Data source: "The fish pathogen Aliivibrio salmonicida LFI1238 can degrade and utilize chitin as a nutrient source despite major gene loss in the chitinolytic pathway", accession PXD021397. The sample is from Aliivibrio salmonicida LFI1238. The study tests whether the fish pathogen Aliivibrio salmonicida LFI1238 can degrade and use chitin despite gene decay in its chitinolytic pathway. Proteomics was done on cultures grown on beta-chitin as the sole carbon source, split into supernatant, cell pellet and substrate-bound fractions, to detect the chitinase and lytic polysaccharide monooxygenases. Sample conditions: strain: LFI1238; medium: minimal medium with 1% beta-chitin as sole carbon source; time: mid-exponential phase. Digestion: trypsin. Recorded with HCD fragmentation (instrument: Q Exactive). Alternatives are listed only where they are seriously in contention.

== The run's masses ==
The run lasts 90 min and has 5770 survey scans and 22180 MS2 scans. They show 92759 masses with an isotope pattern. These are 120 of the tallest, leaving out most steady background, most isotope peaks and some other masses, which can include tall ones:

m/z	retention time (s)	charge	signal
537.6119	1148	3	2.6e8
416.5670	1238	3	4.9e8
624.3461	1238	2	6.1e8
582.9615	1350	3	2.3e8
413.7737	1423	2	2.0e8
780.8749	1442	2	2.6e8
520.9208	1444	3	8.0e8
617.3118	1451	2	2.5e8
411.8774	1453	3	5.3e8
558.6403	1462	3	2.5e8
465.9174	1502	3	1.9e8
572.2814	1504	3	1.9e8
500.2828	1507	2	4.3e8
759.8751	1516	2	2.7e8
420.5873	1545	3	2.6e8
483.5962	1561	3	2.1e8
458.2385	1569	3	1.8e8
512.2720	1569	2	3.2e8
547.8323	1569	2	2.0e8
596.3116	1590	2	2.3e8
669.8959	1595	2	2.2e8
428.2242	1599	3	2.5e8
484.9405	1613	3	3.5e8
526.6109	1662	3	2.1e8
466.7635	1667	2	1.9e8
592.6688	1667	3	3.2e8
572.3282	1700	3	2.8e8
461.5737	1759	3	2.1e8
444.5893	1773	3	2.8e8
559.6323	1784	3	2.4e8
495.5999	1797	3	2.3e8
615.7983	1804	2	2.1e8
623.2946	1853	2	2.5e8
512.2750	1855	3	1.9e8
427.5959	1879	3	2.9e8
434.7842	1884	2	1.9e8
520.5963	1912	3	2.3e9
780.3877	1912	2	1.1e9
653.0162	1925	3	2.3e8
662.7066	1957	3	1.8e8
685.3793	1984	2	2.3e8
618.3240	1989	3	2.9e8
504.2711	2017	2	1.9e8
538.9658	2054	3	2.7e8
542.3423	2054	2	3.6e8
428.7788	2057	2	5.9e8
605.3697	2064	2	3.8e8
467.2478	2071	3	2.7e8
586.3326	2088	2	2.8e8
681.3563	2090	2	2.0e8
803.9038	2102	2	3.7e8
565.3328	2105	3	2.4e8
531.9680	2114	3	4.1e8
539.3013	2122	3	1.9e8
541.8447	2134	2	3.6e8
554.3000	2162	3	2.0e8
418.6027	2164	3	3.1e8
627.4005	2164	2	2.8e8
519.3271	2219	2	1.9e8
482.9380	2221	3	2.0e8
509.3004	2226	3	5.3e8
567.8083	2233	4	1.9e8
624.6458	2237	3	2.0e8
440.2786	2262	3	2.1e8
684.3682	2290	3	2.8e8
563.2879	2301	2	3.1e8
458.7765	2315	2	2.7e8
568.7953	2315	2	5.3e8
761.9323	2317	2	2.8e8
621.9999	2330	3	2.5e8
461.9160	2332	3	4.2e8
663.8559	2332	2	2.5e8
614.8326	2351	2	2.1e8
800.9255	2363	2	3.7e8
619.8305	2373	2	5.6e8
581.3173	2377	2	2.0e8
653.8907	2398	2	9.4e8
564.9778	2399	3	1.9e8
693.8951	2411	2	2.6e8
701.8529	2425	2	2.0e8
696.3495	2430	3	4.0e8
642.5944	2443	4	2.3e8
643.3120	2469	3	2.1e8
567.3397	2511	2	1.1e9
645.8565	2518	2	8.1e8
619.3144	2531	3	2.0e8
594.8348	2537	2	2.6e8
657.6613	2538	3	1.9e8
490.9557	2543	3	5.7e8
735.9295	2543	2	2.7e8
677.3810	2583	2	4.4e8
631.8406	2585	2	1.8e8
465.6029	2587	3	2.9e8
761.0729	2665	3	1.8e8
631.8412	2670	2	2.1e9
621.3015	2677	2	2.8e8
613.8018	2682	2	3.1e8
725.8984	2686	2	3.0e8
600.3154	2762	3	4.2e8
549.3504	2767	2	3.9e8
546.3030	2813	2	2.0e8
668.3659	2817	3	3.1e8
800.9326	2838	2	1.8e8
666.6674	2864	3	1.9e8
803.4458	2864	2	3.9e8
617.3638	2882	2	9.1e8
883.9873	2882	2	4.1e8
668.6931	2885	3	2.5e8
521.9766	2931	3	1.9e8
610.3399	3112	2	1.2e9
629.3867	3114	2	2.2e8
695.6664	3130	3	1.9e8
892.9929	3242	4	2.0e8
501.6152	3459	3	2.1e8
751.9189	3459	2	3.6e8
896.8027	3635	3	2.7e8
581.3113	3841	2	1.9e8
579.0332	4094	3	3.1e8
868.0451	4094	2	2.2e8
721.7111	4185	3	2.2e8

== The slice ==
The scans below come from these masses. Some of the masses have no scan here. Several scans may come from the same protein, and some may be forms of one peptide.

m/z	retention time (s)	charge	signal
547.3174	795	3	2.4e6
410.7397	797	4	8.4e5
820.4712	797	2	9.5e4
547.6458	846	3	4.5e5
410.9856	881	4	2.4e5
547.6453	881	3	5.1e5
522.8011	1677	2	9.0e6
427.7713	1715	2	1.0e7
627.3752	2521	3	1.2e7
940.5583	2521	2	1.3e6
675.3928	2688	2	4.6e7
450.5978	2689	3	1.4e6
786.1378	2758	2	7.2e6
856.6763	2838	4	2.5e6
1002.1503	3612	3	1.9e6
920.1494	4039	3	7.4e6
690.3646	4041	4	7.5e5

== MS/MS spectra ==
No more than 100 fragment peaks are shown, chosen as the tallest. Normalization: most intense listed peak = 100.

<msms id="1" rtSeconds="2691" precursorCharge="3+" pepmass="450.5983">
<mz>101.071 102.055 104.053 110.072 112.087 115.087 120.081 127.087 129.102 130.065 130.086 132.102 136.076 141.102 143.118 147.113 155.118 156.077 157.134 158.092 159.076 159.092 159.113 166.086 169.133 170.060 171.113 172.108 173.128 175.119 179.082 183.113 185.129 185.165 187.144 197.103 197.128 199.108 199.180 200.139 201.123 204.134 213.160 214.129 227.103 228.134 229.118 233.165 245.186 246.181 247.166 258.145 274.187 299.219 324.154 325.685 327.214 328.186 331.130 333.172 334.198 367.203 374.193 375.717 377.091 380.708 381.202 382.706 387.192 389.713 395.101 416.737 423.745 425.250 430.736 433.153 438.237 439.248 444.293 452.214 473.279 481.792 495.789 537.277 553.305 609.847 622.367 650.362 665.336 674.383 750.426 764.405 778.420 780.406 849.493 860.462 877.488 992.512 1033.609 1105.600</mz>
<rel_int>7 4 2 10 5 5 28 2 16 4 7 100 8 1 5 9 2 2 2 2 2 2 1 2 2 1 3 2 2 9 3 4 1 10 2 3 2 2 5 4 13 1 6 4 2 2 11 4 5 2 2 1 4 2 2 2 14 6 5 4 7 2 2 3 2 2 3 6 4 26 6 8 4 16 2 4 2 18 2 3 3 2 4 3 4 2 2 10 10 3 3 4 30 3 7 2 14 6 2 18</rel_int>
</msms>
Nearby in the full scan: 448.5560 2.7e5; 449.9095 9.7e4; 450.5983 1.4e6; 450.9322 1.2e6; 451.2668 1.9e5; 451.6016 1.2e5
What each peak is: 101.07 [imm. Q]; 102.06 [imm. E]; 112.09 [imm. R-NH3]; 132.10 [y1]; 143.12 [a2]; 171.11 [b2]; 185.17 [VL-CO internal]; 199.11 [PE-CO internal]; 200.14 [QV-CO internal]; 201.12 [LD-CO internal]; 213.16 [VL internal]; 214.13 [GR internal]; 227.10 [PE internal]; 228.13 [QV internal]; 229.12 [LD internal]; 245.19 [y2]; 299.22 [a3]; 324.15 [PPE internal]; 325.69 [b6^2+]; 327.21 [b3]; 328.19 [VLD internal]; 380.71 [b7-H2O^2+]; 381.20 [b7-NH3^2+]; 389.71 [b7^2+]; 430.74 [b8-NH3^2+]; 439.25 [b8^2+]; 452.21 [PPEQ internal]; 495.79 [b9^2+]; 553.31 [b10^2+]; 609.85 [b11^2+]; 622.37 [a6]; 650.36 [b6]; 750.43 [a7]; 778.42 [b7]; 849.49 [a8]; 860.46 [b8-NH3]; 877.49 [b8]; 1105.60 [b10]
Likeliest peptide: IGRPPEQVLDIL
Confidence in the match: 99%
From: Arsenate reductase (VSAL_I2385, B6EJT8)

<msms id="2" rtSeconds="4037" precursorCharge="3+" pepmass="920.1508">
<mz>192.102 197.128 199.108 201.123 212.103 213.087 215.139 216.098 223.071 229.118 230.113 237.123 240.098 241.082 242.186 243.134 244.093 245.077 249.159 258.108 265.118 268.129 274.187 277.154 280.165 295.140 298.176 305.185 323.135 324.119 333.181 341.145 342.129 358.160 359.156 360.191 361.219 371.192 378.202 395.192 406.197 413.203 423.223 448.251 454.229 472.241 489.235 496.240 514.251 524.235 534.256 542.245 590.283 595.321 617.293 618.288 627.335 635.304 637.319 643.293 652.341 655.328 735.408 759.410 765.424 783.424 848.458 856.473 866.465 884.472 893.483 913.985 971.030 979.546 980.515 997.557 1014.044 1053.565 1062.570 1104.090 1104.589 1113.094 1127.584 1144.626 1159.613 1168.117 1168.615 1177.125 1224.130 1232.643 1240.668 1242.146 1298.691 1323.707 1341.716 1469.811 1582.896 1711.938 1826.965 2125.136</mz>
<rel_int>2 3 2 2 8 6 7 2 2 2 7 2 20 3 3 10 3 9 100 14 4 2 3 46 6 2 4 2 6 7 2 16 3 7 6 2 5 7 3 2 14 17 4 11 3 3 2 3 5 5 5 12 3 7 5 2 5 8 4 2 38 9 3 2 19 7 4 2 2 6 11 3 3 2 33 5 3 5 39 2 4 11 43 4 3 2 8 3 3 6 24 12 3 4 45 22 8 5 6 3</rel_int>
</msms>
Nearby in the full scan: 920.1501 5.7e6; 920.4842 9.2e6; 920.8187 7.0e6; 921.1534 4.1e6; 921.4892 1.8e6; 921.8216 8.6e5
What each peak is: 197.13 [TL-H2O internal]; 199.11 [TP internal]; 201.12 [SI internal]; 212.10 [QT-H2O internal]; 215.14 [TL internal]; 216.10 [SQ internal]; 229.12 [ID internal]; 230.11 [QT internal]; 240.10 [EQ-H2O internal]; 242.19 [LK internal]; 243.13 [LE internal]; 245.08 [DE internal]; 249.16 [a2]; 258.11 [EQ internal]; 274.19 [y2]; 277.15 [b2]; 280.17 [PSI-H2O internal]; 298.18 [PSI internal]; 341.15 [EQT-H2O internal]; 358.16 [IDE internal]; 359.16 [EQT internal]; 361.22 [y3]; 371.19 [LEQ internal]; 378.20 [a3]; 406.20 [b3]; 413.20 [PSID internal]; 448.25 [y4]; 472.24 [LEQT internal]; 534.26 [b4]; 542.25 [PSIDE internal]; 595.32 [y5]; 617.29 [b5-H2O]; 635.30 [b5]; 652.34 [y6]; 655.33 [PSIDEL internal]; 735.41 [y13^2+]; 765.42 [y7]; 856.47 [y15^2+]; 893.48 [y8]; 913.99 [y16^2+]; 980.52 [y9]; 1014.04 [y18^2+]; 1053.57 [y19-H2O^2+]; 1062.57 [y19^2+]; 1104.09 [y20-H2O^2+]; 1104.59 [y20-NH3^2+]; 1113.09 [y20^2+]; 1127.58 [y10]; 1168.12 [y21-H2O^2+]; 1168.62 [y21-NH3^2+]; 1177.13 [y21^2+]; 1232.64 [y22-H2O^2+]; 1240.67 [y11]; 1323.71 [y12-H2O]; 1341.72 [y12]; 1469.81 [y13]; 1582.90 [y14]; 1711.94 [y15]; 1826.97 [y16]
Likeliest peptide: YLEQTPSIDELKTLFSQLGFSSVR
Confidence in the match: 99%
From: Arsenate reductase (VSAL_I2385, B6EJT8)

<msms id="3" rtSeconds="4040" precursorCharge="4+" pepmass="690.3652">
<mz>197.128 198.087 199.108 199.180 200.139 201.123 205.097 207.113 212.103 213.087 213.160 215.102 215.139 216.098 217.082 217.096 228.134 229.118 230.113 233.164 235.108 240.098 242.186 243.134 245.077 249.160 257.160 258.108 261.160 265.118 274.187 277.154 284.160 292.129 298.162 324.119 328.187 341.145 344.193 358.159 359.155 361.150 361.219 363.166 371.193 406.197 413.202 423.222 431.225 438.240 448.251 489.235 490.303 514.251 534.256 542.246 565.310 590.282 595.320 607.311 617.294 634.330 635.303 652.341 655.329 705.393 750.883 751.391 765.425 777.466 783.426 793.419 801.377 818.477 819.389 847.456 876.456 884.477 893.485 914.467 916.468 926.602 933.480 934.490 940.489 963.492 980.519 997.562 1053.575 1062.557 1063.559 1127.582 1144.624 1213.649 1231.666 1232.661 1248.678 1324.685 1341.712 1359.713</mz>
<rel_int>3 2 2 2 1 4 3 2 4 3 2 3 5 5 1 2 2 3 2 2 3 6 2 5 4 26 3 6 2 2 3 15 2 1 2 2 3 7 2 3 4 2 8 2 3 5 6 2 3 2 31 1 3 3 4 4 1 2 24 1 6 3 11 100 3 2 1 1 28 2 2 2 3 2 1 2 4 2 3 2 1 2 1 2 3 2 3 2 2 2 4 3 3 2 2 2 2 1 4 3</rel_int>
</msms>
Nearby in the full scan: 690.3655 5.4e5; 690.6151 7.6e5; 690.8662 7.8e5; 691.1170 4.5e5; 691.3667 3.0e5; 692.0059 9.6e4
Same neutral mass as scan 2, in a different charge state and at about the same time. The peaks in common include scan 2's y4, y5, y6, y7, y8, y9, y10 and y12.
What each peak is: 197.13 [TL-H2O internal]; 198.09 [SQ-H2O internal]; 199.11 [TP internal]; 201.12 [SI internal]; 205.10 [GF internal]; 207.11 [FS-CO internal]; 212.10 [QT-H2O internal]; 215.14 [TL internal]; 216.10 [SQ internal]; 217.08 [DE-CO internal]; 217.10 [FS-H2O internal]; 229.12 [ID internal]; 230.11 [QT internal]; 233.16 [LF-CO internal]; 235.11 [FS internal]; 240.10 [EQ-H2O internal]; 242.19 [LK internal]; 243.13 [LE internal]; 245.08 [DE internal]; 249.16 [a2]; 257.16 [y2-NH3]; 258.11 [EQ internal]; 261.16 [LF internal]; 274.19 [y2]; 277.15 [b2]; 292.13 [GFS internal]; 298.16 [y5^2+]; 341.15 [EQT-H2O internal]; 344.19 [y3-NH3]; 358.16 [IDE internal]; 359.16 [EQT internal]; 361.22 [y3]; 363.17 [FSQ internal]; 371.19 [LEQ internal]; 406.20 [b3]; 413.20 [PSID internal]; 431.23 [y4-NH3]; 438.24 [y8-H2O^2+]; 448.25 [y4]; 490.30 [KTLF internal]; 534.26 [b4]; 542.25 [PSIDE internal]; 595.32 [y5]; 607.31 [a5]; 617.29 [b5-H2O]; 634.33 [y6-H2O]; 635.30 [b5]; 652.34 [y6]; 655.33 [PSIDEL internal]; 750.88 [b13-H2O^2+]; 765.43 [y7]; 801.38 [b7-H2O]; 819.39 [b7]; 876.46 [y8-NH3]; 893.49 [y8]; 914.47 [b8-H2O]; 933.48 [b16^2+]; 963.49 [y9-NH3]; 980.52 [y9]; 1127.58 [y10]; 1324.69 [y12-NH3]; 1341.71 [y12]
Likeliest peptide: YLEQTPSIDELKTLFSQLGFSSVR
Confidence in the match: 99%
From: Arsenate reductase (VSAL_I2385, B6EJT8)

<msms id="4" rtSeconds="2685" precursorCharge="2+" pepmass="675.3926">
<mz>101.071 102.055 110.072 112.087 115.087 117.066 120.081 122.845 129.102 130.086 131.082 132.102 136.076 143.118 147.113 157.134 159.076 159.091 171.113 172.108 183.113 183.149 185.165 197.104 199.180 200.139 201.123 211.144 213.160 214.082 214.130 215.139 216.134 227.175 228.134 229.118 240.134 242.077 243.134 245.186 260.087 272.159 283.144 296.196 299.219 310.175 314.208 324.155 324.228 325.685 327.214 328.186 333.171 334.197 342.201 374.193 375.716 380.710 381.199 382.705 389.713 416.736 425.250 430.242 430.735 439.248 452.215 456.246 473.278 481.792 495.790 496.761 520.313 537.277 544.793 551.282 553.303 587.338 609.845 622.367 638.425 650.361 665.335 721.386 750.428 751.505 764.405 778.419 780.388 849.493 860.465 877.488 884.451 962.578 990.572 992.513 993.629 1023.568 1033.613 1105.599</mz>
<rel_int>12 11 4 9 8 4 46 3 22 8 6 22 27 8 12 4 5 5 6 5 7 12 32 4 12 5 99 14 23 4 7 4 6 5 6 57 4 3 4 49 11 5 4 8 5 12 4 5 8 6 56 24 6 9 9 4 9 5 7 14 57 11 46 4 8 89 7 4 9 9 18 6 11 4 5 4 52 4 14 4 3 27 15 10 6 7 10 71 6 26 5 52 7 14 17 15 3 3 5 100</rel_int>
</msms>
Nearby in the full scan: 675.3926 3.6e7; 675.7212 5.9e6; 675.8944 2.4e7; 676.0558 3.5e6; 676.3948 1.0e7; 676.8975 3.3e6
The same neutral mass as scan 1, at another charge and at about the same time. Shared peaks include scan 1's b8, b8^2+, b9^2+, b10, b10^2+, b11^2+, y1 and y2.
What each peak is: 101.07 [imm. Q]; 102.06 [imm. E]; 112.09 [imm. R-NH3]; 132.10 [y1]; 143.12 [a2]; 171.11 [b2]; 185.17 [VL-CO internal]; 200.14 [QV-CO internal]; 201.12 [LD-CO internal]; 213.16 [VL internal]; 214.13 [GR internal]; 227.18 [y2-H2O]; 228.13 [QV internal]; 229.12 [LD internal]; 245.19 [y2]; 299.22 [a3]; 324.16 [PPE internal]; 325.69 [b6^2+]; 327.21 [b3]; 328.19 [VLD internal]; 342.20 [y3-H2O]; 380.71 [b7-H2O^2+]; 381.20 [b7-NH3^2+]; 389.71 [b7^2+]; 430.24 [b8-H2O^2+]; 430.74 [b8-NH3^2+]; 439.25 [b8^2+]; 452.22 [PPEQ internal]; 456.25 [QVLD internal]; 495.79 [b9^2+]; 544.79 [b10-NH3^2+]; 551.28 [PPEQV internal]; 553.30 [b10^2+]; 609.85 [b11^2+]; 622.37 [a6]; 650.36 [b6]; 750.43 [a7]; 778.42 [b7]; 849.49 [a8]; 860.47 [b8-NH3]; 877.49 [b8]; 962.58 [a9]; 990.57 [b9]; 1023.57 [y9]; 1105.60 [b10]
Likeliest peptide: IGRPPEQVLDIL
Confidence in the match: 99%
From: Arsenate reductase (VSAL_I2385, B6EJT8)

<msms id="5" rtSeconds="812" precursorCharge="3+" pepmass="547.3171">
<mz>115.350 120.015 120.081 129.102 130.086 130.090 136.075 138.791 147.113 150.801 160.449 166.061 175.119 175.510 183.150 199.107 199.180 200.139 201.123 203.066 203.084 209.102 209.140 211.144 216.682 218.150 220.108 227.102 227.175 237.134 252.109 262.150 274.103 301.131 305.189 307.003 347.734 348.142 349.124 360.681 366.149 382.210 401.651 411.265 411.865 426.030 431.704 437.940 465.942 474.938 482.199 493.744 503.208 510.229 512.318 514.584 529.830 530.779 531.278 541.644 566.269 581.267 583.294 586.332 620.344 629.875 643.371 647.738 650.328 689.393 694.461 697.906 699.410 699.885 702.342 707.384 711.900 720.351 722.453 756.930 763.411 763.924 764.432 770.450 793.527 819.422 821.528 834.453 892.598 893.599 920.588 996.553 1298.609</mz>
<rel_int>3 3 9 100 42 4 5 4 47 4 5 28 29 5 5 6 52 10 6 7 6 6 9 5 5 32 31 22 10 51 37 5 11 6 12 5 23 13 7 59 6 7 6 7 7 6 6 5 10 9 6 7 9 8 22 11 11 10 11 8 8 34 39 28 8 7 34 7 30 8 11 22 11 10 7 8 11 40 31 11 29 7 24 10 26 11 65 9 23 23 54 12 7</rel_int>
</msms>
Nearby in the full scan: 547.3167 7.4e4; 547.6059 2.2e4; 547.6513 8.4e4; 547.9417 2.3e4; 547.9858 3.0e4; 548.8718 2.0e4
What each peak is: 129.10 [y1-H2O]; 130.09 [y1-NH3]; 147.11 [y1]; 199.18 [a2]; 200.14 [y2-H2O]; 201.12 [y2-NH3]; 218.15 [y2]; 227.18 [b2]; 305.19 [b5^2+]; 360.68 [y6^2+]; 366.15 [HNN internal]; 411.27 [b7^2+]; 503.21 [HNNH internal]; 512.32 [b4]; 541.64 [precursor-NH3^3+]; 566.27 [y5-NH3]; 583.29 [y5]; 643.37 [b11^2+]; 694.46 [a6]; 707.38 [y12^2+]; 711.90 [b12^2+]; 720.35 [y6]; 722.45 [b6]; 763.92 [y13^2+]; 793.53 [a7]; 819.42 [y7]; 821.53 [b7]; 892.60 [a8]; 893.60 [a8 13C]; 920.59 [b8]
Likeliest peptide: LIERPIVVHNNHAK
Confidence in the match: 99%
From: Arsenate reductase (VSAL_I2385, B6EJT8)
Probably mixed in: VHSDAAPEAIEAM[Oxidation]KR [z=3] - 175.12 [y1]; 237.13 [b2]; 510.23 [b5]; 581.27 [b6]; 650.33 [y5]; 763.41 [y6]; 834.45 [y7]

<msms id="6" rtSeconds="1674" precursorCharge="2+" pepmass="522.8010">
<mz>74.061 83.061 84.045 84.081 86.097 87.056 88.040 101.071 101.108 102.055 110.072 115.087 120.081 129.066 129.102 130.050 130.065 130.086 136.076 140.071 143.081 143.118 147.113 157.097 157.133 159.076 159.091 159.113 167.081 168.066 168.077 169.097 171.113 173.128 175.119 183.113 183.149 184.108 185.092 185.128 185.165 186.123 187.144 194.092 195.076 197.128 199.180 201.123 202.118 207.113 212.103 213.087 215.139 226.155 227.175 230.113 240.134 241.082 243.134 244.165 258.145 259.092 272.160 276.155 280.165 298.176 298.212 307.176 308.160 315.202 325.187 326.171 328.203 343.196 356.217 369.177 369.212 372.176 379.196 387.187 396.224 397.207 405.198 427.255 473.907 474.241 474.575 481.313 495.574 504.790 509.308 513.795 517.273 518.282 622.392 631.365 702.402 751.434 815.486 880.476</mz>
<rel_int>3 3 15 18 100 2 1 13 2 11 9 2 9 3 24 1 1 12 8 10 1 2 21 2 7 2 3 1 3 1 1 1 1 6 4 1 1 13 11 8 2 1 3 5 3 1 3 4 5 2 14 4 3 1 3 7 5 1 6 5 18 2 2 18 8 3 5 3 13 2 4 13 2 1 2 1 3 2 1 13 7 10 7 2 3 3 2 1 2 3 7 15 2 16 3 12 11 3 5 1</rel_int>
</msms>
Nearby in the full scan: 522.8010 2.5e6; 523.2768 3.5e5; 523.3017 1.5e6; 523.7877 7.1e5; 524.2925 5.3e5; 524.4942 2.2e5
What each peak is: 74.06 [imm. T]; 84.05 [imm. E-H2O]; 84.08 [imm. K-NH3]; 86.10 [imm. L/I]; 101.07 [a1]; 101.11 [imm. K]; 102.06 [imm. E]; 129.10 [y1-H2O]; 130.09 [y1-NH3]; 147.11 [y1]; 157.13 [LA-CO internal]; 185.13 [LA internal]; 187.14 [TL-CO internal]; 197.13 [TL-H2O internal]; 199.18 [LL-CO internal]; 202.12 [a2]; 212.10 [b2-H2O]; 213.09 [b2-NH3]; 215.14 [TL internal]; 227.18 [LL internal]; 230.11 [b2]; 241.08 [EE-H2O internal]; 243.13 [LE internal]; 258.15 [y2-H2O]; 259.09 [EE internal]; 276.16 [y2]; 298.21 [LAL internal]; 315.20 [a3]; 325.19 [b3-H2O]; 326.17 [b3-NH3]; 343.20 [b3]; 356.22 [LLE internal]; 372.18 [LEE internal]; 387.19 [y3-H2O]; 396.22 [b4-H2O]; 397.21 [b4-NH3]; 405.20 [y3]; 427.26 [ALLE internal]; 509.31 [b5-H2O]; 513.80 [precursor-H2O^2+]; 518.28 [y4]; 622.39 [b6-H2O]; 631.37 [y5]; 702.40 [y6]; 751.43 [b7-H2O]; 815.49 [y7]; 880.48 [b8-H2O]
Likeliest peptide: QTLALLEEK
Confidence in the match: 99%
From: Arsenate reductase (VSAL_I2385, B6EJT8)

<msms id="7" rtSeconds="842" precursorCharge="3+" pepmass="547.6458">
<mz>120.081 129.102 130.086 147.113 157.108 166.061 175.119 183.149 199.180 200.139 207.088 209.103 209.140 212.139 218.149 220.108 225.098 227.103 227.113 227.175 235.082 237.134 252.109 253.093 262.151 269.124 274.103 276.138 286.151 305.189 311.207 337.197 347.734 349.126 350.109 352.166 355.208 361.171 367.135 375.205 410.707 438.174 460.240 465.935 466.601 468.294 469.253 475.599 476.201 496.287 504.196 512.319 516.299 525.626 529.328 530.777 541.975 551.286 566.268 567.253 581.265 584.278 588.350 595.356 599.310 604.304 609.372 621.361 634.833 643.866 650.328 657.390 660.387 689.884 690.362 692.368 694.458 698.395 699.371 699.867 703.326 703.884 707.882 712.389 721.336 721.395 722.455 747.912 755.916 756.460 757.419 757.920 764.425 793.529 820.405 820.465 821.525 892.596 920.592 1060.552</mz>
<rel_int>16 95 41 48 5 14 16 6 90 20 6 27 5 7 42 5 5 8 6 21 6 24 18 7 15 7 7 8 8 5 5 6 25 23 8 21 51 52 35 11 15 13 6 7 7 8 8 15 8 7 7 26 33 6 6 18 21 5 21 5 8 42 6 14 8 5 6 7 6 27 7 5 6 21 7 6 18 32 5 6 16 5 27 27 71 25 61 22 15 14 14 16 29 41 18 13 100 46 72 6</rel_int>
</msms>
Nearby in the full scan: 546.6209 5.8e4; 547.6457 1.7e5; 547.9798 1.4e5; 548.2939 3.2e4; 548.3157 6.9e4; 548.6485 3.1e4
Relative to scan 5, this peptide measures about 0.99 Da heavier. The peaks in common include that scan's b2, b4, b5^2+, b6, b7, b8, y1 and y2. Shifted by that mass, divided by the ion's charge: that scan's b11^2+ to 643.87, b12^2+ to 712.39, y5 to 584.28, y6 to 721.34, y6^2+ to 361.17.
What each peak is: 129.10 [y1-H2O]; 130.09 [y1-NH3]; 147.11 [y1]; 199.18 [a2]; 200.14 [y2-H2O]; 209.10 [HA internal]; 209.14 [VH-CO internal]; 218.15 [y2]; 225.10 [HN[Deamidated]-CO internal]; 227.18 [b2]; 237.13 [VH internal]; 252.11 [NH internal]; 253.09 [HN[Deamidated] internal]; 286.15 [ER internal]; 305.19 [b5^2+]; 337.20 [y3-H2O]; 355.21 [y3]; 361.17 [y6^2+]; 367.14 [HN[Deamidated]N internal]; 410.71 [y7^2+]; 438.17 [N[Deamidated]NHA internal]; 460.24 [y8^2+]; 469.25 [y4]; 496.29 [IERP internal]; 504.20 [HN[Deamidated]NH internal]; 512.32 [b4]; 529.33 [b9^2+]; 541.98 [precursor-NH3^3+]; 567.25 [y5-NH3]; 584.28 [y5]; 609.37 [b5]; 643.87 [b11^2+]; 694.46 [a6]; 699.37 [y12-NH3^2+]; 699.87 [y12-NH3^2+ 13C]; 703.88 [b12-NH3^2+]; 707.88 [y12^2+]; 712.39 [b12^2+]; 721.34 [y6]; 722.46 [b6]; 747.91 [b13^2+]; 755.92 [y13-NH3^2+]; 764.43 [y13^2+]; 793.53 [a7]; 820.41 [y7]; 821.53 [b7]; 892.60 [a8]; 920.59 [b8]
Likeliest peptide: LIERPIVVHN[Deamidated]NHAK
Confidence in the match: 65%
Other possibilities: LIERPIVVHNN[Deamidated]HAK, probability 35%
From: Arsenate reductase (VSAL_I2385, B6EJT8)

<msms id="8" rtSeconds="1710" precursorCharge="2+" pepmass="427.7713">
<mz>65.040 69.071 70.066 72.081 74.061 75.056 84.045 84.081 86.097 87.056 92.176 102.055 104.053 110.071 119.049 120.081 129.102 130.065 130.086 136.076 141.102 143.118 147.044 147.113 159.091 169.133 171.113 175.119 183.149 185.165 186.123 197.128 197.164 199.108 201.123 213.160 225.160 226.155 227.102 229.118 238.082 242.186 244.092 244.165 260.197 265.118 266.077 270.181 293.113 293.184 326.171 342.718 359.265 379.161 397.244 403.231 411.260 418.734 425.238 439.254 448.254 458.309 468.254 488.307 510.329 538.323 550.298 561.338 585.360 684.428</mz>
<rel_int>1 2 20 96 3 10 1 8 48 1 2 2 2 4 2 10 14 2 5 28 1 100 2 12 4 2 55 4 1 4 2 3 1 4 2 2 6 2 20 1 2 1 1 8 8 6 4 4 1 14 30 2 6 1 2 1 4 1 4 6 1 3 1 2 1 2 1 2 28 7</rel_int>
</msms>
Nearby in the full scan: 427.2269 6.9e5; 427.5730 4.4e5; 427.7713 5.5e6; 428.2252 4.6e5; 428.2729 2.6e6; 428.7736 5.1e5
What each peak is: 70.07 [imm. P]; 72.08 [imm. V]; 84.05 [imm. E-H2O]; 84.08 [imm. K-NH3]; 86.10 [imm. L/I]; 102.06 [imm. E]; 129.10 [y1-H2O]; 130.09 [y1-NH3]; 143.12 [a2]; 147.11 [y1]; 169.13 [VP-CO internal]; 171.11 [b2]; 185.17 [IV-CO internal]; 197.13 [VP internal]; 199.11 [PE-CO internal]; 201.12 [EV-CO internal]; 213.16 [IV internal]; 227.10 [PE internal]; 229.12 [EV internal]; 242.19 [a3]; 260.20 [y2]; 270.18 [b3]; 293.18 [y5^2+]; 326.17 [VPE internal]; 342.72 [y6^2+]; 359.27 [y3]; 425.24 [VPEV internal]; 439.25 [IVPE internal]; 488.31 [y4]; 585.36 [y5]; 684.43 [y6]
Likeliest peptide: GIVPEVIK
Confidence in the match: 99%
From: Arsenate reductase (VSAL_I2385, B6EJT8)

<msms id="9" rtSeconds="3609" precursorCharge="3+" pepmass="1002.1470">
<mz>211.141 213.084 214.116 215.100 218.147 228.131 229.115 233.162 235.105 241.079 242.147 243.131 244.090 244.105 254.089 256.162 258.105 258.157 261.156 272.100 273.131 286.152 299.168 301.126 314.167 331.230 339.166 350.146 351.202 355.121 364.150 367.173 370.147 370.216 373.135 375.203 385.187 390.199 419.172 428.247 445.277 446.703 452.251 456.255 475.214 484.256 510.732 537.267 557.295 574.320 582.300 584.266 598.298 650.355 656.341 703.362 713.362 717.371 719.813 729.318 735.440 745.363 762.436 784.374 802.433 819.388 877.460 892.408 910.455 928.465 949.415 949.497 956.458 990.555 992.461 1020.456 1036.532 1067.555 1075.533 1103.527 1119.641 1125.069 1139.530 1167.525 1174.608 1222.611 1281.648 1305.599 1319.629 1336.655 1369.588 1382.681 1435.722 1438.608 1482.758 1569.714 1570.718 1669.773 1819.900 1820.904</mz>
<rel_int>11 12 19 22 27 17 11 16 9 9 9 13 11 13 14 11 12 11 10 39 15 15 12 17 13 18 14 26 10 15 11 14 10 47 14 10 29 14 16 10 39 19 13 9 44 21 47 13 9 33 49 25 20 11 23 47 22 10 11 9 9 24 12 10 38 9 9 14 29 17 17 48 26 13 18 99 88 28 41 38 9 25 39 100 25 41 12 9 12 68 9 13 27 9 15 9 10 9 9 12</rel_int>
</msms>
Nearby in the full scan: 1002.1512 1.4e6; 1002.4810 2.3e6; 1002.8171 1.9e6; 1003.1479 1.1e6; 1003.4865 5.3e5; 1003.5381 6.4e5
What each peak is: none made
Likeliest peptide: unassigned

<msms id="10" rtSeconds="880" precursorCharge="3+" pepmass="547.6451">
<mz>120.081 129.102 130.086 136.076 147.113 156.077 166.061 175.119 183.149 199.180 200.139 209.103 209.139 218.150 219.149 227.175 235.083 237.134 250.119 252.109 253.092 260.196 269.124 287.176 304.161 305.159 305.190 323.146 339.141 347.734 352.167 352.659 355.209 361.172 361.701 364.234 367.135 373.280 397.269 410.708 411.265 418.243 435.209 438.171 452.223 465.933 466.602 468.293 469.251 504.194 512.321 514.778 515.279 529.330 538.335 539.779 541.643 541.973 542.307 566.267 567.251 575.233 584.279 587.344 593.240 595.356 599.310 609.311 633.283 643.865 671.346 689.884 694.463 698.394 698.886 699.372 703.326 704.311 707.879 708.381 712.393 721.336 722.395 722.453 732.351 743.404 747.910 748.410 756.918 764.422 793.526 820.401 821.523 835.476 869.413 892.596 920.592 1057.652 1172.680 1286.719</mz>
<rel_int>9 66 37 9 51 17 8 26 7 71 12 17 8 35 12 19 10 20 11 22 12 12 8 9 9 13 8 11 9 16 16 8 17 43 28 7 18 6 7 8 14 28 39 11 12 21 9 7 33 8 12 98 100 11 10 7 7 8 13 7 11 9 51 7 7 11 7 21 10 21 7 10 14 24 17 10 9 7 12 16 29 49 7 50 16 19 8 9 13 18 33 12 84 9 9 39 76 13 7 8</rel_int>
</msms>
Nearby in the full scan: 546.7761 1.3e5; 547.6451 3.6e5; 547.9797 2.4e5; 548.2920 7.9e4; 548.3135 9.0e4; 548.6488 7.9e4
Relative to scan 5, this peptide measures about 0.98 Da heavier. The peaks in common include scan 5's b4, b5^2+, b6, b7, b7^2+, b8, y1 and y2. Shifted by that mass, divided by the ion's charge: that scan's b11^2+ to 643.87, b12^2+ to 712.39, y5 to 584.28, y6 to 721.34, y6^2+ to 361.17.
What each peak is: 129.10 [y1-H2O]; 130.09 [y1-NH3]; 147.11 [y1]; 199.18 [a2]; 200.14 [y2-H2O]; 209.10 [HA internal]; 209.14 [VH-CO internal]; 218.15 [y2]; 227.18 [b2]; 237.13 [VH internal]; 252.11 [NH internal]; 253.09 [HN[Deamidated] internal]; 305.19 [b5^2+]; 323.15 [NHA internal]; 352.66 [y6-NH3^2+]; 355.21 [y3]; 361.17 [y6^2+]; 367.14 [HN[Deamidated]N internal]; 410.71 [y7^2+]; 411.27 [b7^2+]; 438.17 [N[Deamidated]NHA internal]; 452.22 [y4-NH3]; 469.25 [y4]; 504.19 [HN[Deamidated]NH internal]; 512.32 [b4]; 529.33 [b9^2+]; 541.64 [precursor-H2O^3+]; 541.97 [precursor-NH3^3+]; 542.31 [precursor-NH3^3+ 13C]; 567.25 [y5-NH3]; 584.28 [y5]; 643.87 [b11^2+]; 694.46 [a6]; 699.37 [y12-NH3^2+]; 704.31 [y6-NH3]; 707.88 [y12^2+]; 708.38 [y12^2+ 13C]; 712.39 [b12^2+]; 721.34 [y6]; 722.45 [b6]; 747.91 [b13^2+]; 748.41 [b13^2+ 13C]; 764.42 [y13^2+]; 793.53 [a7]; 820.40 [y7]; 821.52 [b7]; 892.60 [a8]; 920.59 [b8]; 1057.65 [b9]; 1172.68 [b10]; 1286.72 [b11]
Likeliest peptide: LIERPIVVHN[Deamidated]NHAK
Confidence in the match: 90%
Other possibilities: LIERPIVVHNN[Deamidated]HAK, probability 10%
From: Arsenate reductase (VSAL_I2385, B6EJT8)

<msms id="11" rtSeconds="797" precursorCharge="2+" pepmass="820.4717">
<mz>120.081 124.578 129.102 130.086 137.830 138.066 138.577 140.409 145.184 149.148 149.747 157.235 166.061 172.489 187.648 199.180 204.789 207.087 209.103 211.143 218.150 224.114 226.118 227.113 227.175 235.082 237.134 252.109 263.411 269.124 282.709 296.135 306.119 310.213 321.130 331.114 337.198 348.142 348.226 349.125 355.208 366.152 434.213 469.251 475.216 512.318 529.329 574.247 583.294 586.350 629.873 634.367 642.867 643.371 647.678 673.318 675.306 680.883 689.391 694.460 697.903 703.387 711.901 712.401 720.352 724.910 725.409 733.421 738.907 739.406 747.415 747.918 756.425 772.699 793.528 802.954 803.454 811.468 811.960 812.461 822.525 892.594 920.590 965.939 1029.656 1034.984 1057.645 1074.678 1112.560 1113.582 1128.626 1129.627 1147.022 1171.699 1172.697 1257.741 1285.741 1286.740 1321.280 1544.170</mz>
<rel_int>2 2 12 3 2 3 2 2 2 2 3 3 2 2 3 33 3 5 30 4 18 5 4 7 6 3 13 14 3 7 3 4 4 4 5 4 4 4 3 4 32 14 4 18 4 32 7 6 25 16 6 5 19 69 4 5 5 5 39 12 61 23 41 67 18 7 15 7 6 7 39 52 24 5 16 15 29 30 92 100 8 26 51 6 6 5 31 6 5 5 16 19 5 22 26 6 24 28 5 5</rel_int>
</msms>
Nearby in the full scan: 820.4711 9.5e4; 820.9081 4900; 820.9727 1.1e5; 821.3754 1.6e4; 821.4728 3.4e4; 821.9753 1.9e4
Same neutral mass as scan 5, in a different charge state and at about the same time. Recurring here: that scan's b2, b4, b8, b11^2+, b12^2+, y2, y5 and y6.
What each peak is: 129.10 [y1-H2O]; 130.09 [y1-NH3]; 199.18 [a2]; 209.10 [HA internal]; 211.14 [PI internal]; 218.15 [y2]; 224.11 [HN-CO internal]; 227.18 [b2]; 237.13 [VH internal]; 252.11 [HN internal]; 310.21 [PIV internal]; 337.20 [y3-H2O]; 355.21 [y3]; 366.15 [HNN internal]; 469.25 [y4]; 512.32 [b4]; 529.33 [b9^2+]; 583.29 [y5]; 586.35 [b10^2+]; 634.37 [b11-H2O^2+]; 642.87 [y11^2+]; 643.37 [b11^2+]; 703.39 [b12-NH3^2+]; 711.90 [b12^2+]; 712.40 [b12^2+ 13C]; 720.35 [y6]; 738.91 [b13-NH3^2+]; 739.41 [b13-NH3^2+ 13C]; 747.42 [b13^2+]; 747.92 [b13^2+ 13C]; 811.47 [precursor-H2O^2+]; 811.96 [precursor-NH3^2+]; 812.46 [precursor-NH3^2+ 13C]; 892.59 [a8]; 920.59 [b8]; 1029.66 [a9]; 1057.65 [b9]; 1128.63 [y10]; 1129.63 [y10 13C]; 1171.70 [b10]; 1172.70 [b10 13C]; 1257.74 [a11]; 1285.74 [b11]; 1286.74 [b11 13C]
Likeliest peptide: LIERPIVVHNNHAK
Confidence in the match: 99%
From: Arsenate reductase (VSAL_I2385, B6EJT8)

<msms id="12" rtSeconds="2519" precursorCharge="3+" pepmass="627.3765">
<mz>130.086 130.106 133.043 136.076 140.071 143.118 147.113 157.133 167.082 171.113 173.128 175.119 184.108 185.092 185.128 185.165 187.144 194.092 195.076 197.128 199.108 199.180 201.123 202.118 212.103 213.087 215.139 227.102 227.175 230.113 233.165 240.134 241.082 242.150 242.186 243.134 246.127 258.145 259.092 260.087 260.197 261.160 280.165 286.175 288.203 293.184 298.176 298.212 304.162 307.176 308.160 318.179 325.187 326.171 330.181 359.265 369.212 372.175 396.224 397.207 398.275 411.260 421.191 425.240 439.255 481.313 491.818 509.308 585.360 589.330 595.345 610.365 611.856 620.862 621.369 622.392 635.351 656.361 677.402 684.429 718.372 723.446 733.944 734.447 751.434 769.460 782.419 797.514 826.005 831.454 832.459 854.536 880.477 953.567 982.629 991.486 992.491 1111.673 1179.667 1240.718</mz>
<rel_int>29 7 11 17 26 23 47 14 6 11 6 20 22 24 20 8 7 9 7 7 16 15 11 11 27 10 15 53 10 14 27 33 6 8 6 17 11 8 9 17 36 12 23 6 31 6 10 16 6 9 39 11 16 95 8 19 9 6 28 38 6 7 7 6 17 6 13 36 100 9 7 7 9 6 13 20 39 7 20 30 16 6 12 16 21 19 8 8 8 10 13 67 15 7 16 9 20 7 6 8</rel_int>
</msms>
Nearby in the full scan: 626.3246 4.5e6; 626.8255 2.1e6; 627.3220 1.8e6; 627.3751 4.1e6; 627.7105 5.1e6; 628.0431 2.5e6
Against scan 6, the neutral mass is about 835.52 Da heavier. Recurring here: scan 6's b2 and y1. Shifted by that mass: that scan's y2 to 1111.67 (y10 here), y3 to 1240.72 (y11 here).
What each peak is: 130.09 [y1-NH3]; 143.12 [GI-CO internal]; 147.11 [y1]; 157.13 [LA-CO internal]; 171.11 [GI internal]; 185.13 [LA internal]; 187.14 [TL-CO internal]; 197.13 [VP internal]; 199.11 [PE-CO internal]; 199.18 [LL-CO internal]; 202.12 [a2]; 212.10 [b2-H2O]; 213.09 [b2-NH3]; 215.14 [TL internal]; 227.10 [PE internal]; 227.18 [LL internal]; 230.11 [b2]; 240.13 [EK-H2O internal]; 241.08 [EE-H2O internal]; 242.19 [y2-H2O]; 243.13 [LE internal]; 258.15 [EK internal]; 259.09 [EE internal]; 260.20 [y2]; 286.18 [TLA internal]; 293.18 [y5^2+]; 298.21 [LAL internal]; 325.19 [b3-H2O]; 326.17 [b3-NH3]; 359.27 [y3]; 372.18 [LEE internal]; 396.22 [b4-H2O]; 397.21 [b4-NH3]; 398.28 [KGIV internal]; 425.24 [VPEV internal]; 439.26 [IVPE internal]; 491.82 [y9^2+]; 509.31 [b5-H2O]; 585.36 [y5]; 611.86 [y11-H2O^2+]; 620.86 [y11^2+]; 621.37 [precursor-H2O^3+]; 622.39 [b6-H2O]; 677.40 [y12^2+]; 684.43 [y6]; 733.94 [y13^2+]; 734.45 [y13^2+ 13C]; 751.43 [b7-H2O]; 797.51 [y7]; 826.01 [y15^2+]; 854.54 [y8]; 880.48 [b8-H2O]; 982.63 [y9]; 1111.67 [y10]; 1179.67 [b11-NH3]; 1240.72 [y11]
Likeliest peptide: QTLALLEEKGIVPEVIK
Confidence in the match: 99%
From: Arsenate reductase (VSAL_I2385, B6EJT8)

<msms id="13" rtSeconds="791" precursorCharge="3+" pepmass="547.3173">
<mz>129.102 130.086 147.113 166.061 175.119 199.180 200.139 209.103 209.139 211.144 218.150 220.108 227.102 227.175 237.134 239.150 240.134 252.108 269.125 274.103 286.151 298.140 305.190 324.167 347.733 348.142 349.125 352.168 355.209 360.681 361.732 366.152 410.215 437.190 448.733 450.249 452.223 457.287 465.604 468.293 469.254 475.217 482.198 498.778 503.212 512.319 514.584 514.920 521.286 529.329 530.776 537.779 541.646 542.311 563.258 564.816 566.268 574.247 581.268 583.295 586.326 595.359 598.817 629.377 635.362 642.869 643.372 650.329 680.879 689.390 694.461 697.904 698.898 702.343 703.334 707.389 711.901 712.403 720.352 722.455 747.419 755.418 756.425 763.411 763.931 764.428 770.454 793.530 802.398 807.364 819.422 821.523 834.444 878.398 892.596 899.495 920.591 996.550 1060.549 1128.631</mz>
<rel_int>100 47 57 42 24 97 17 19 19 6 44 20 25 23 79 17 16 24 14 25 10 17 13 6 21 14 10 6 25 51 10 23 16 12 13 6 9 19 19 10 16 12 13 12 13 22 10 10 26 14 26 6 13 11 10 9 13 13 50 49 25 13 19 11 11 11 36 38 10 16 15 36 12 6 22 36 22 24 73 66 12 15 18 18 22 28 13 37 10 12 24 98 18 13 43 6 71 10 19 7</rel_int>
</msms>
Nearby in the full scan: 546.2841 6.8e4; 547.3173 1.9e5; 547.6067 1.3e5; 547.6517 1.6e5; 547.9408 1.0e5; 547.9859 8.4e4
The same precursor as scan 5 and at about the same time. Shared peaks include scan 5's y1, y2, y5, y6, y6^2+, y7, y12^2+ and y13^2+.
What each peak is: 129.10 [y1-H2O]; 130.09 [y1-NH3]; 147.11 [y1]; 199.18 [a2]; 200.14 [y2-H2O]; 209.10 [HA internal]; 211.14 [PI internal]; 218.15 [y2]; 227.18 [b2]; 252.11 [HN internal]; 286.15 [ER internal]; 305.19 [b5^2+]; 352.17 [y6-NH3^2+]; 355.21 [y3]; 360.68 [y6^2+]; 361.73 [b6^2+]; 366.15 [HNN internal]; 410.22 [y7^2+]; 437.19 [NNHA internal]; 452.22 [y4-NH3]; 469.25 [y4]; 503.21 [HNNH internal]; 512.32 [b4]; 529.33 [b9^2+]; 541.65 [precursor-NH3^3+]; 564.82 [y10^2+]; 566.27 [y5-NH3]; 583.30 [y5]; 642.87 [y11^2+]; 643.37 [b11^2+]; 694.46 [a6]; 703.33 [y6-NH3]; 707.39 [y12^2+]; 711.90 [b12^2+]; 712.40 [b12^2+ 13C]; 720.35 [y6]; 722.46 [b6]; 747.42 [b13^2+]; 755.42 [y13-NH3^2+]; 763.93 [y13^2+]; 764.43 [y13^2+ 13C]; 793.53 [a7]; 802.40 [y7-NH3]; 819.42 [y7]; 821.52 [b7]; 892.60 [a8]; 920.59 [b8]; 1128.63 [y10]
Likeliest peptide: LIERPIVVHNNHAK
Confidence in the match: 99%
From: Arsenate reductase (VSAL_I2385, B6EJT8)
Probably mixed in: VHSDAAPEAIEAM[Oxidation]KR [z=3] - 175.12 [y1]; 237.13 [b2]; 324.17 [b3]; 450.25 [y3]; 521.29 [y4]; 581.27 [b6]; 650.33 [y5]; 763.41 [y6]; 807.36 [b8]; 834.44 [y7]; 878.40 [b9]; 1060.55 [y9]

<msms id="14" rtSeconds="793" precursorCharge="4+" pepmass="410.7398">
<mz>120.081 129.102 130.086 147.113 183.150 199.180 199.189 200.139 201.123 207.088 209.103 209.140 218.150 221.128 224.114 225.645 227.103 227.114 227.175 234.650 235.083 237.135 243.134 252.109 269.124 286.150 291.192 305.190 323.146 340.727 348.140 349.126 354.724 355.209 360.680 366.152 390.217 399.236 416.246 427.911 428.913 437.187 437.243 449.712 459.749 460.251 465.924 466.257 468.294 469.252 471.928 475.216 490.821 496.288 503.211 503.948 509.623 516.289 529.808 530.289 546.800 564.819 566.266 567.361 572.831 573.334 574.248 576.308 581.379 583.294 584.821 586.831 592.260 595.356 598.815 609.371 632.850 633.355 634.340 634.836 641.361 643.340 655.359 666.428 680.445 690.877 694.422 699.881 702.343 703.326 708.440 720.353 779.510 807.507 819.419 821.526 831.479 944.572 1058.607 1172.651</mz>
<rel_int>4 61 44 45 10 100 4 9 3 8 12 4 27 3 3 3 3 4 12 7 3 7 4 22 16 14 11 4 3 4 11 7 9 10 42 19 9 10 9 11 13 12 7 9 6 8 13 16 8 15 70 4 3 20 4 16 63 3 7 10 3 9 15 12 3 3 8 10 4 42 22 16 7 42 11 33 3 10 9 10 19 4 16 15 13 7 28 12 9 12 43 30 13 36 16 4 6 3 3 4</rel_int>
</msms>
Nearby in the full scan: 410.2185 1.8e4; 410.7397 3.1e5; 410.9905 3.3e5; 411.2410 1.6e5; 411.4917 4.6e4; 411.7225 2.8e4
Same neutral mass as scan 13, in a different charge state and at about the same time. Recurring here: scan 13's y2, y3, y4, y5, y6, y6^2+, y7 and y10^2+.
What each peak is: 129.10 [y1-H2O]; 130.09 [y1-NH3]; 147.11 [y1]; 199.18 [a2]; 200.14 [y2-H2O]; 201.12 [y2-NH3]; 209.10 [HA internal]; 209.14 [VH-CO internal]; 218.15 [y2]; 224.11 [HN-CO internal]; 227.18 [b2]; 237.14 [VH internal]; 243.13 [IE internal]; 252.11 [HN internal]; 286.15 [ER internal]; 305.19 [b5^2+]; 323.15 [NHA internal]; 355.21 [y3]; 360.68 [y6^2+]; 366.15 [HNN internal]; 399.24 [IER internal]; 428.91 [y11^3+]; 437.19 [NNHA internal]; 459.75 [y8^2+]; 469.25 [y4]; 471.93 [y12^3+]; 496.29 [IERP internal]; 503.21 [HNNH internal]; 509.62 [y13^3+]; 516.29 [y9^2+]; 564.82 [y10^2+]; 566.27 [y5-NH3]; 581.38 [a5]; 583.29 [y5]; 609.37 [b5]; 703.33 [y6-NH3]; 720.35 [y6]; 819.42 [y7]; 821.53 [b7]
Likeliest peptide: LIERPIVVHNNHAK
Confidence in the match: 99%
From: Arsenate reductase (VSAL_I2385, B6EJT8)

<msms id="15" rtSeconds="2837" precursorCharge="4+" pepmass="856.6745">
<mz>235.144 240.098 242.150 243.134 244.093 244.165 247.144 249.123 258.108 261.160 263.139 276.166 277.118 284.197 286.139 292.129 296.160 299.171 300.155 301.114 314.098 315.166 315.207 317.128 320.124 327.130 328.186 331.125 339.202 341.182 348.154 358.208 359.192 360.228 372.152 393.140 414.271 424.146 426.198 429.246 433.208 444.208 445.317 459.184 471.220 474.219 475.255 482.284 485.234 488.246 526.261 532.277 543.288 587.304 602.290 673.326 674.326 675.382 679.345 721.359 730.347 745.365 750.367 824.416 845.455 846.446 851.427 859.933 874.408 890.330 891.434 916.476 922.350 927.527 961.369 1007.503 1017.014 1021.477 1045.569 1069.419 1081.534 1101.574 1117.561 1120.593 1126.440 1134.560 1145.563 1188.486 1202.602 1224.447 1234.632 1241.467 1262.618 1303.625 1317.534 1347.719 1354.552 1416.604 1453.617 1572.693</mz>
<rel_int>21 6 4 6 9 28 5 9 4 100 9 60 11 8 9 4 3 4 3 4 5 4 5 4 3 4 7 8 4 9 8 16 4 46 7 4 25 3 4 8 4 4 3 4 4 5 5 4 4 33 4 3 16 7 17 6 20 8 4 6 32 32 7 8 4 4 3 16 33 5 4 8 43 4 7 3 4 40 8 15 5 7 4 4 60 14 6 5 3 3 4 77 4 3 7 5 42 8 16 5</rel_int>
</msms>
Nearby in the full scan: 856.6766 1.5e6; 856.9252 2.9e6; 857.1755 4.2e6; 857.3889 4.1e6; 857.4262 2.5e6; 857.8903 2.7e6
What each peak is: 244.17 [y2]; 299.17 [NAL internal]; 300.16 [LGE internal]; 301.11 [GEN internal]; 315.17 [LSN internal]; 317.13 [AMN internal]; 331.13 [SNE internal]; 341.18 [b3-H2O]; 348.15 [FEA internal]; 358.21 [y3]; 359.19 [b3]; 372.15 [NEQ internal]; 429.25 [y4]; 444.21 [LSNE internal]; 459.18 [SNEQ internal]; 474.22 [b4]; 485.23 [NEQL internal]; 526.26 [y5-NH3]; 543.29 [y5]; 587.30 [b5]; 674.33 [y6]; 721.36 [b19^3+]; 745.37 [y7]; 750.37 [b6]; 824.42 [b14^2+]; 851.43 [b15-NH3^2+]; 859.93 [b15^2+]; 874.41 [y8]; 916.48 [b16^2+]; 1007.50 [b8]; 1017.01 [b18^2+]; 1021.48 [y9]; 1081.53 [b19^2+]; 1120.59 [b9]; 1134.56 [y10]; 1145.56 [b20^2+]; 1234.63 [b10]; 1262.62 [y11]; 1347.72 [b11]
Likeliest peptide: TKEDIYKELNLGENALSNEQLFEAMNANPK
Confidence in the match: 99%
From: Arsenate reductase (VSAL_I2385, B6EJT8)

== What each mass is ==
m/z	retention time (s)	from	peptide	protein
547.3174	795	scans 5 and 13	LIERPIVVHNNHAK	Arsenate reductase (B6EJT8)
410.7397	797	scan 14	LIERPIVVHNNHAK	Arsenate reductase (B6EJT8)
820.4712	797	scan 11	LIERPIVVHNNHAK	Arsenate reductase (B6EJT8)
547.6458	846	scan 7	LIERPIVVHN[Deamidated]NHAK (site uncertain)	Arsenate reductase (B6EJT8)
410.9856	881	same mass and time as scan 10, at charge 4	LIERPIVVHN[Deamidated]NHAK (site uncertain)	Arsenate reductase (B6EJT8)
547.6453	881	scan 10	LIERPIVVHN[Deamidated]NHAK (site uncertain)	Arsenate reductase (B6EJT8)
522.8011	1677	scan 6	QTLALLEEK	Arsenate reductase (B6EJT8)
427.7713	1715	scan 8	GIVPEVIK	Arsenate reductase (B6EJT8)
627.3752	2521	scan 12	QTLALLEEKGIVPEVIK	Arsenate reductase (B6EJT8)
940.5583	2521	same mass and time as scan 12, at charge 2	QTLALLEEKGIVPEVIK	Arsenate reductase (B6EJT8)
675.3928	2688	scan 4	IGRPPEQVLDIL	Arsenate reductase (B6EJT8)
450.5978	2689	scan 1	IGRPPEQVLDIL	Arsenate reductase (B6EJT8)
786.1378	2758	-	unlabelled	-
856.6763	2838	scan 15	TKEDIYKELNLGENALSNEQLFEAMNANPK	Arsenate reductase (B6EJT8)
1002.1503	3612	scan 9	unlabelled	-
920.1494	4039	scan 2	YLEQTPSIDELKTLFSQLGFSSVR	Arsenate reductase (B6EJT8)
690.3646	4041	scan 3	YLEQTPSIDELKTLFSQLGFSSVR	Arsenate reductase (B6EJT8)

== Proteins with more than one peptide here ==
- Scans 1, 2, 3, 4, 5, 6, 7, 8, 10, 11, 12, 13, 14 and 15: 7 peptides of Arsenate reductase (VSAL_I2385, B6EJT8). These scans cover residues 16-56 and 61-116 of its 116 residues.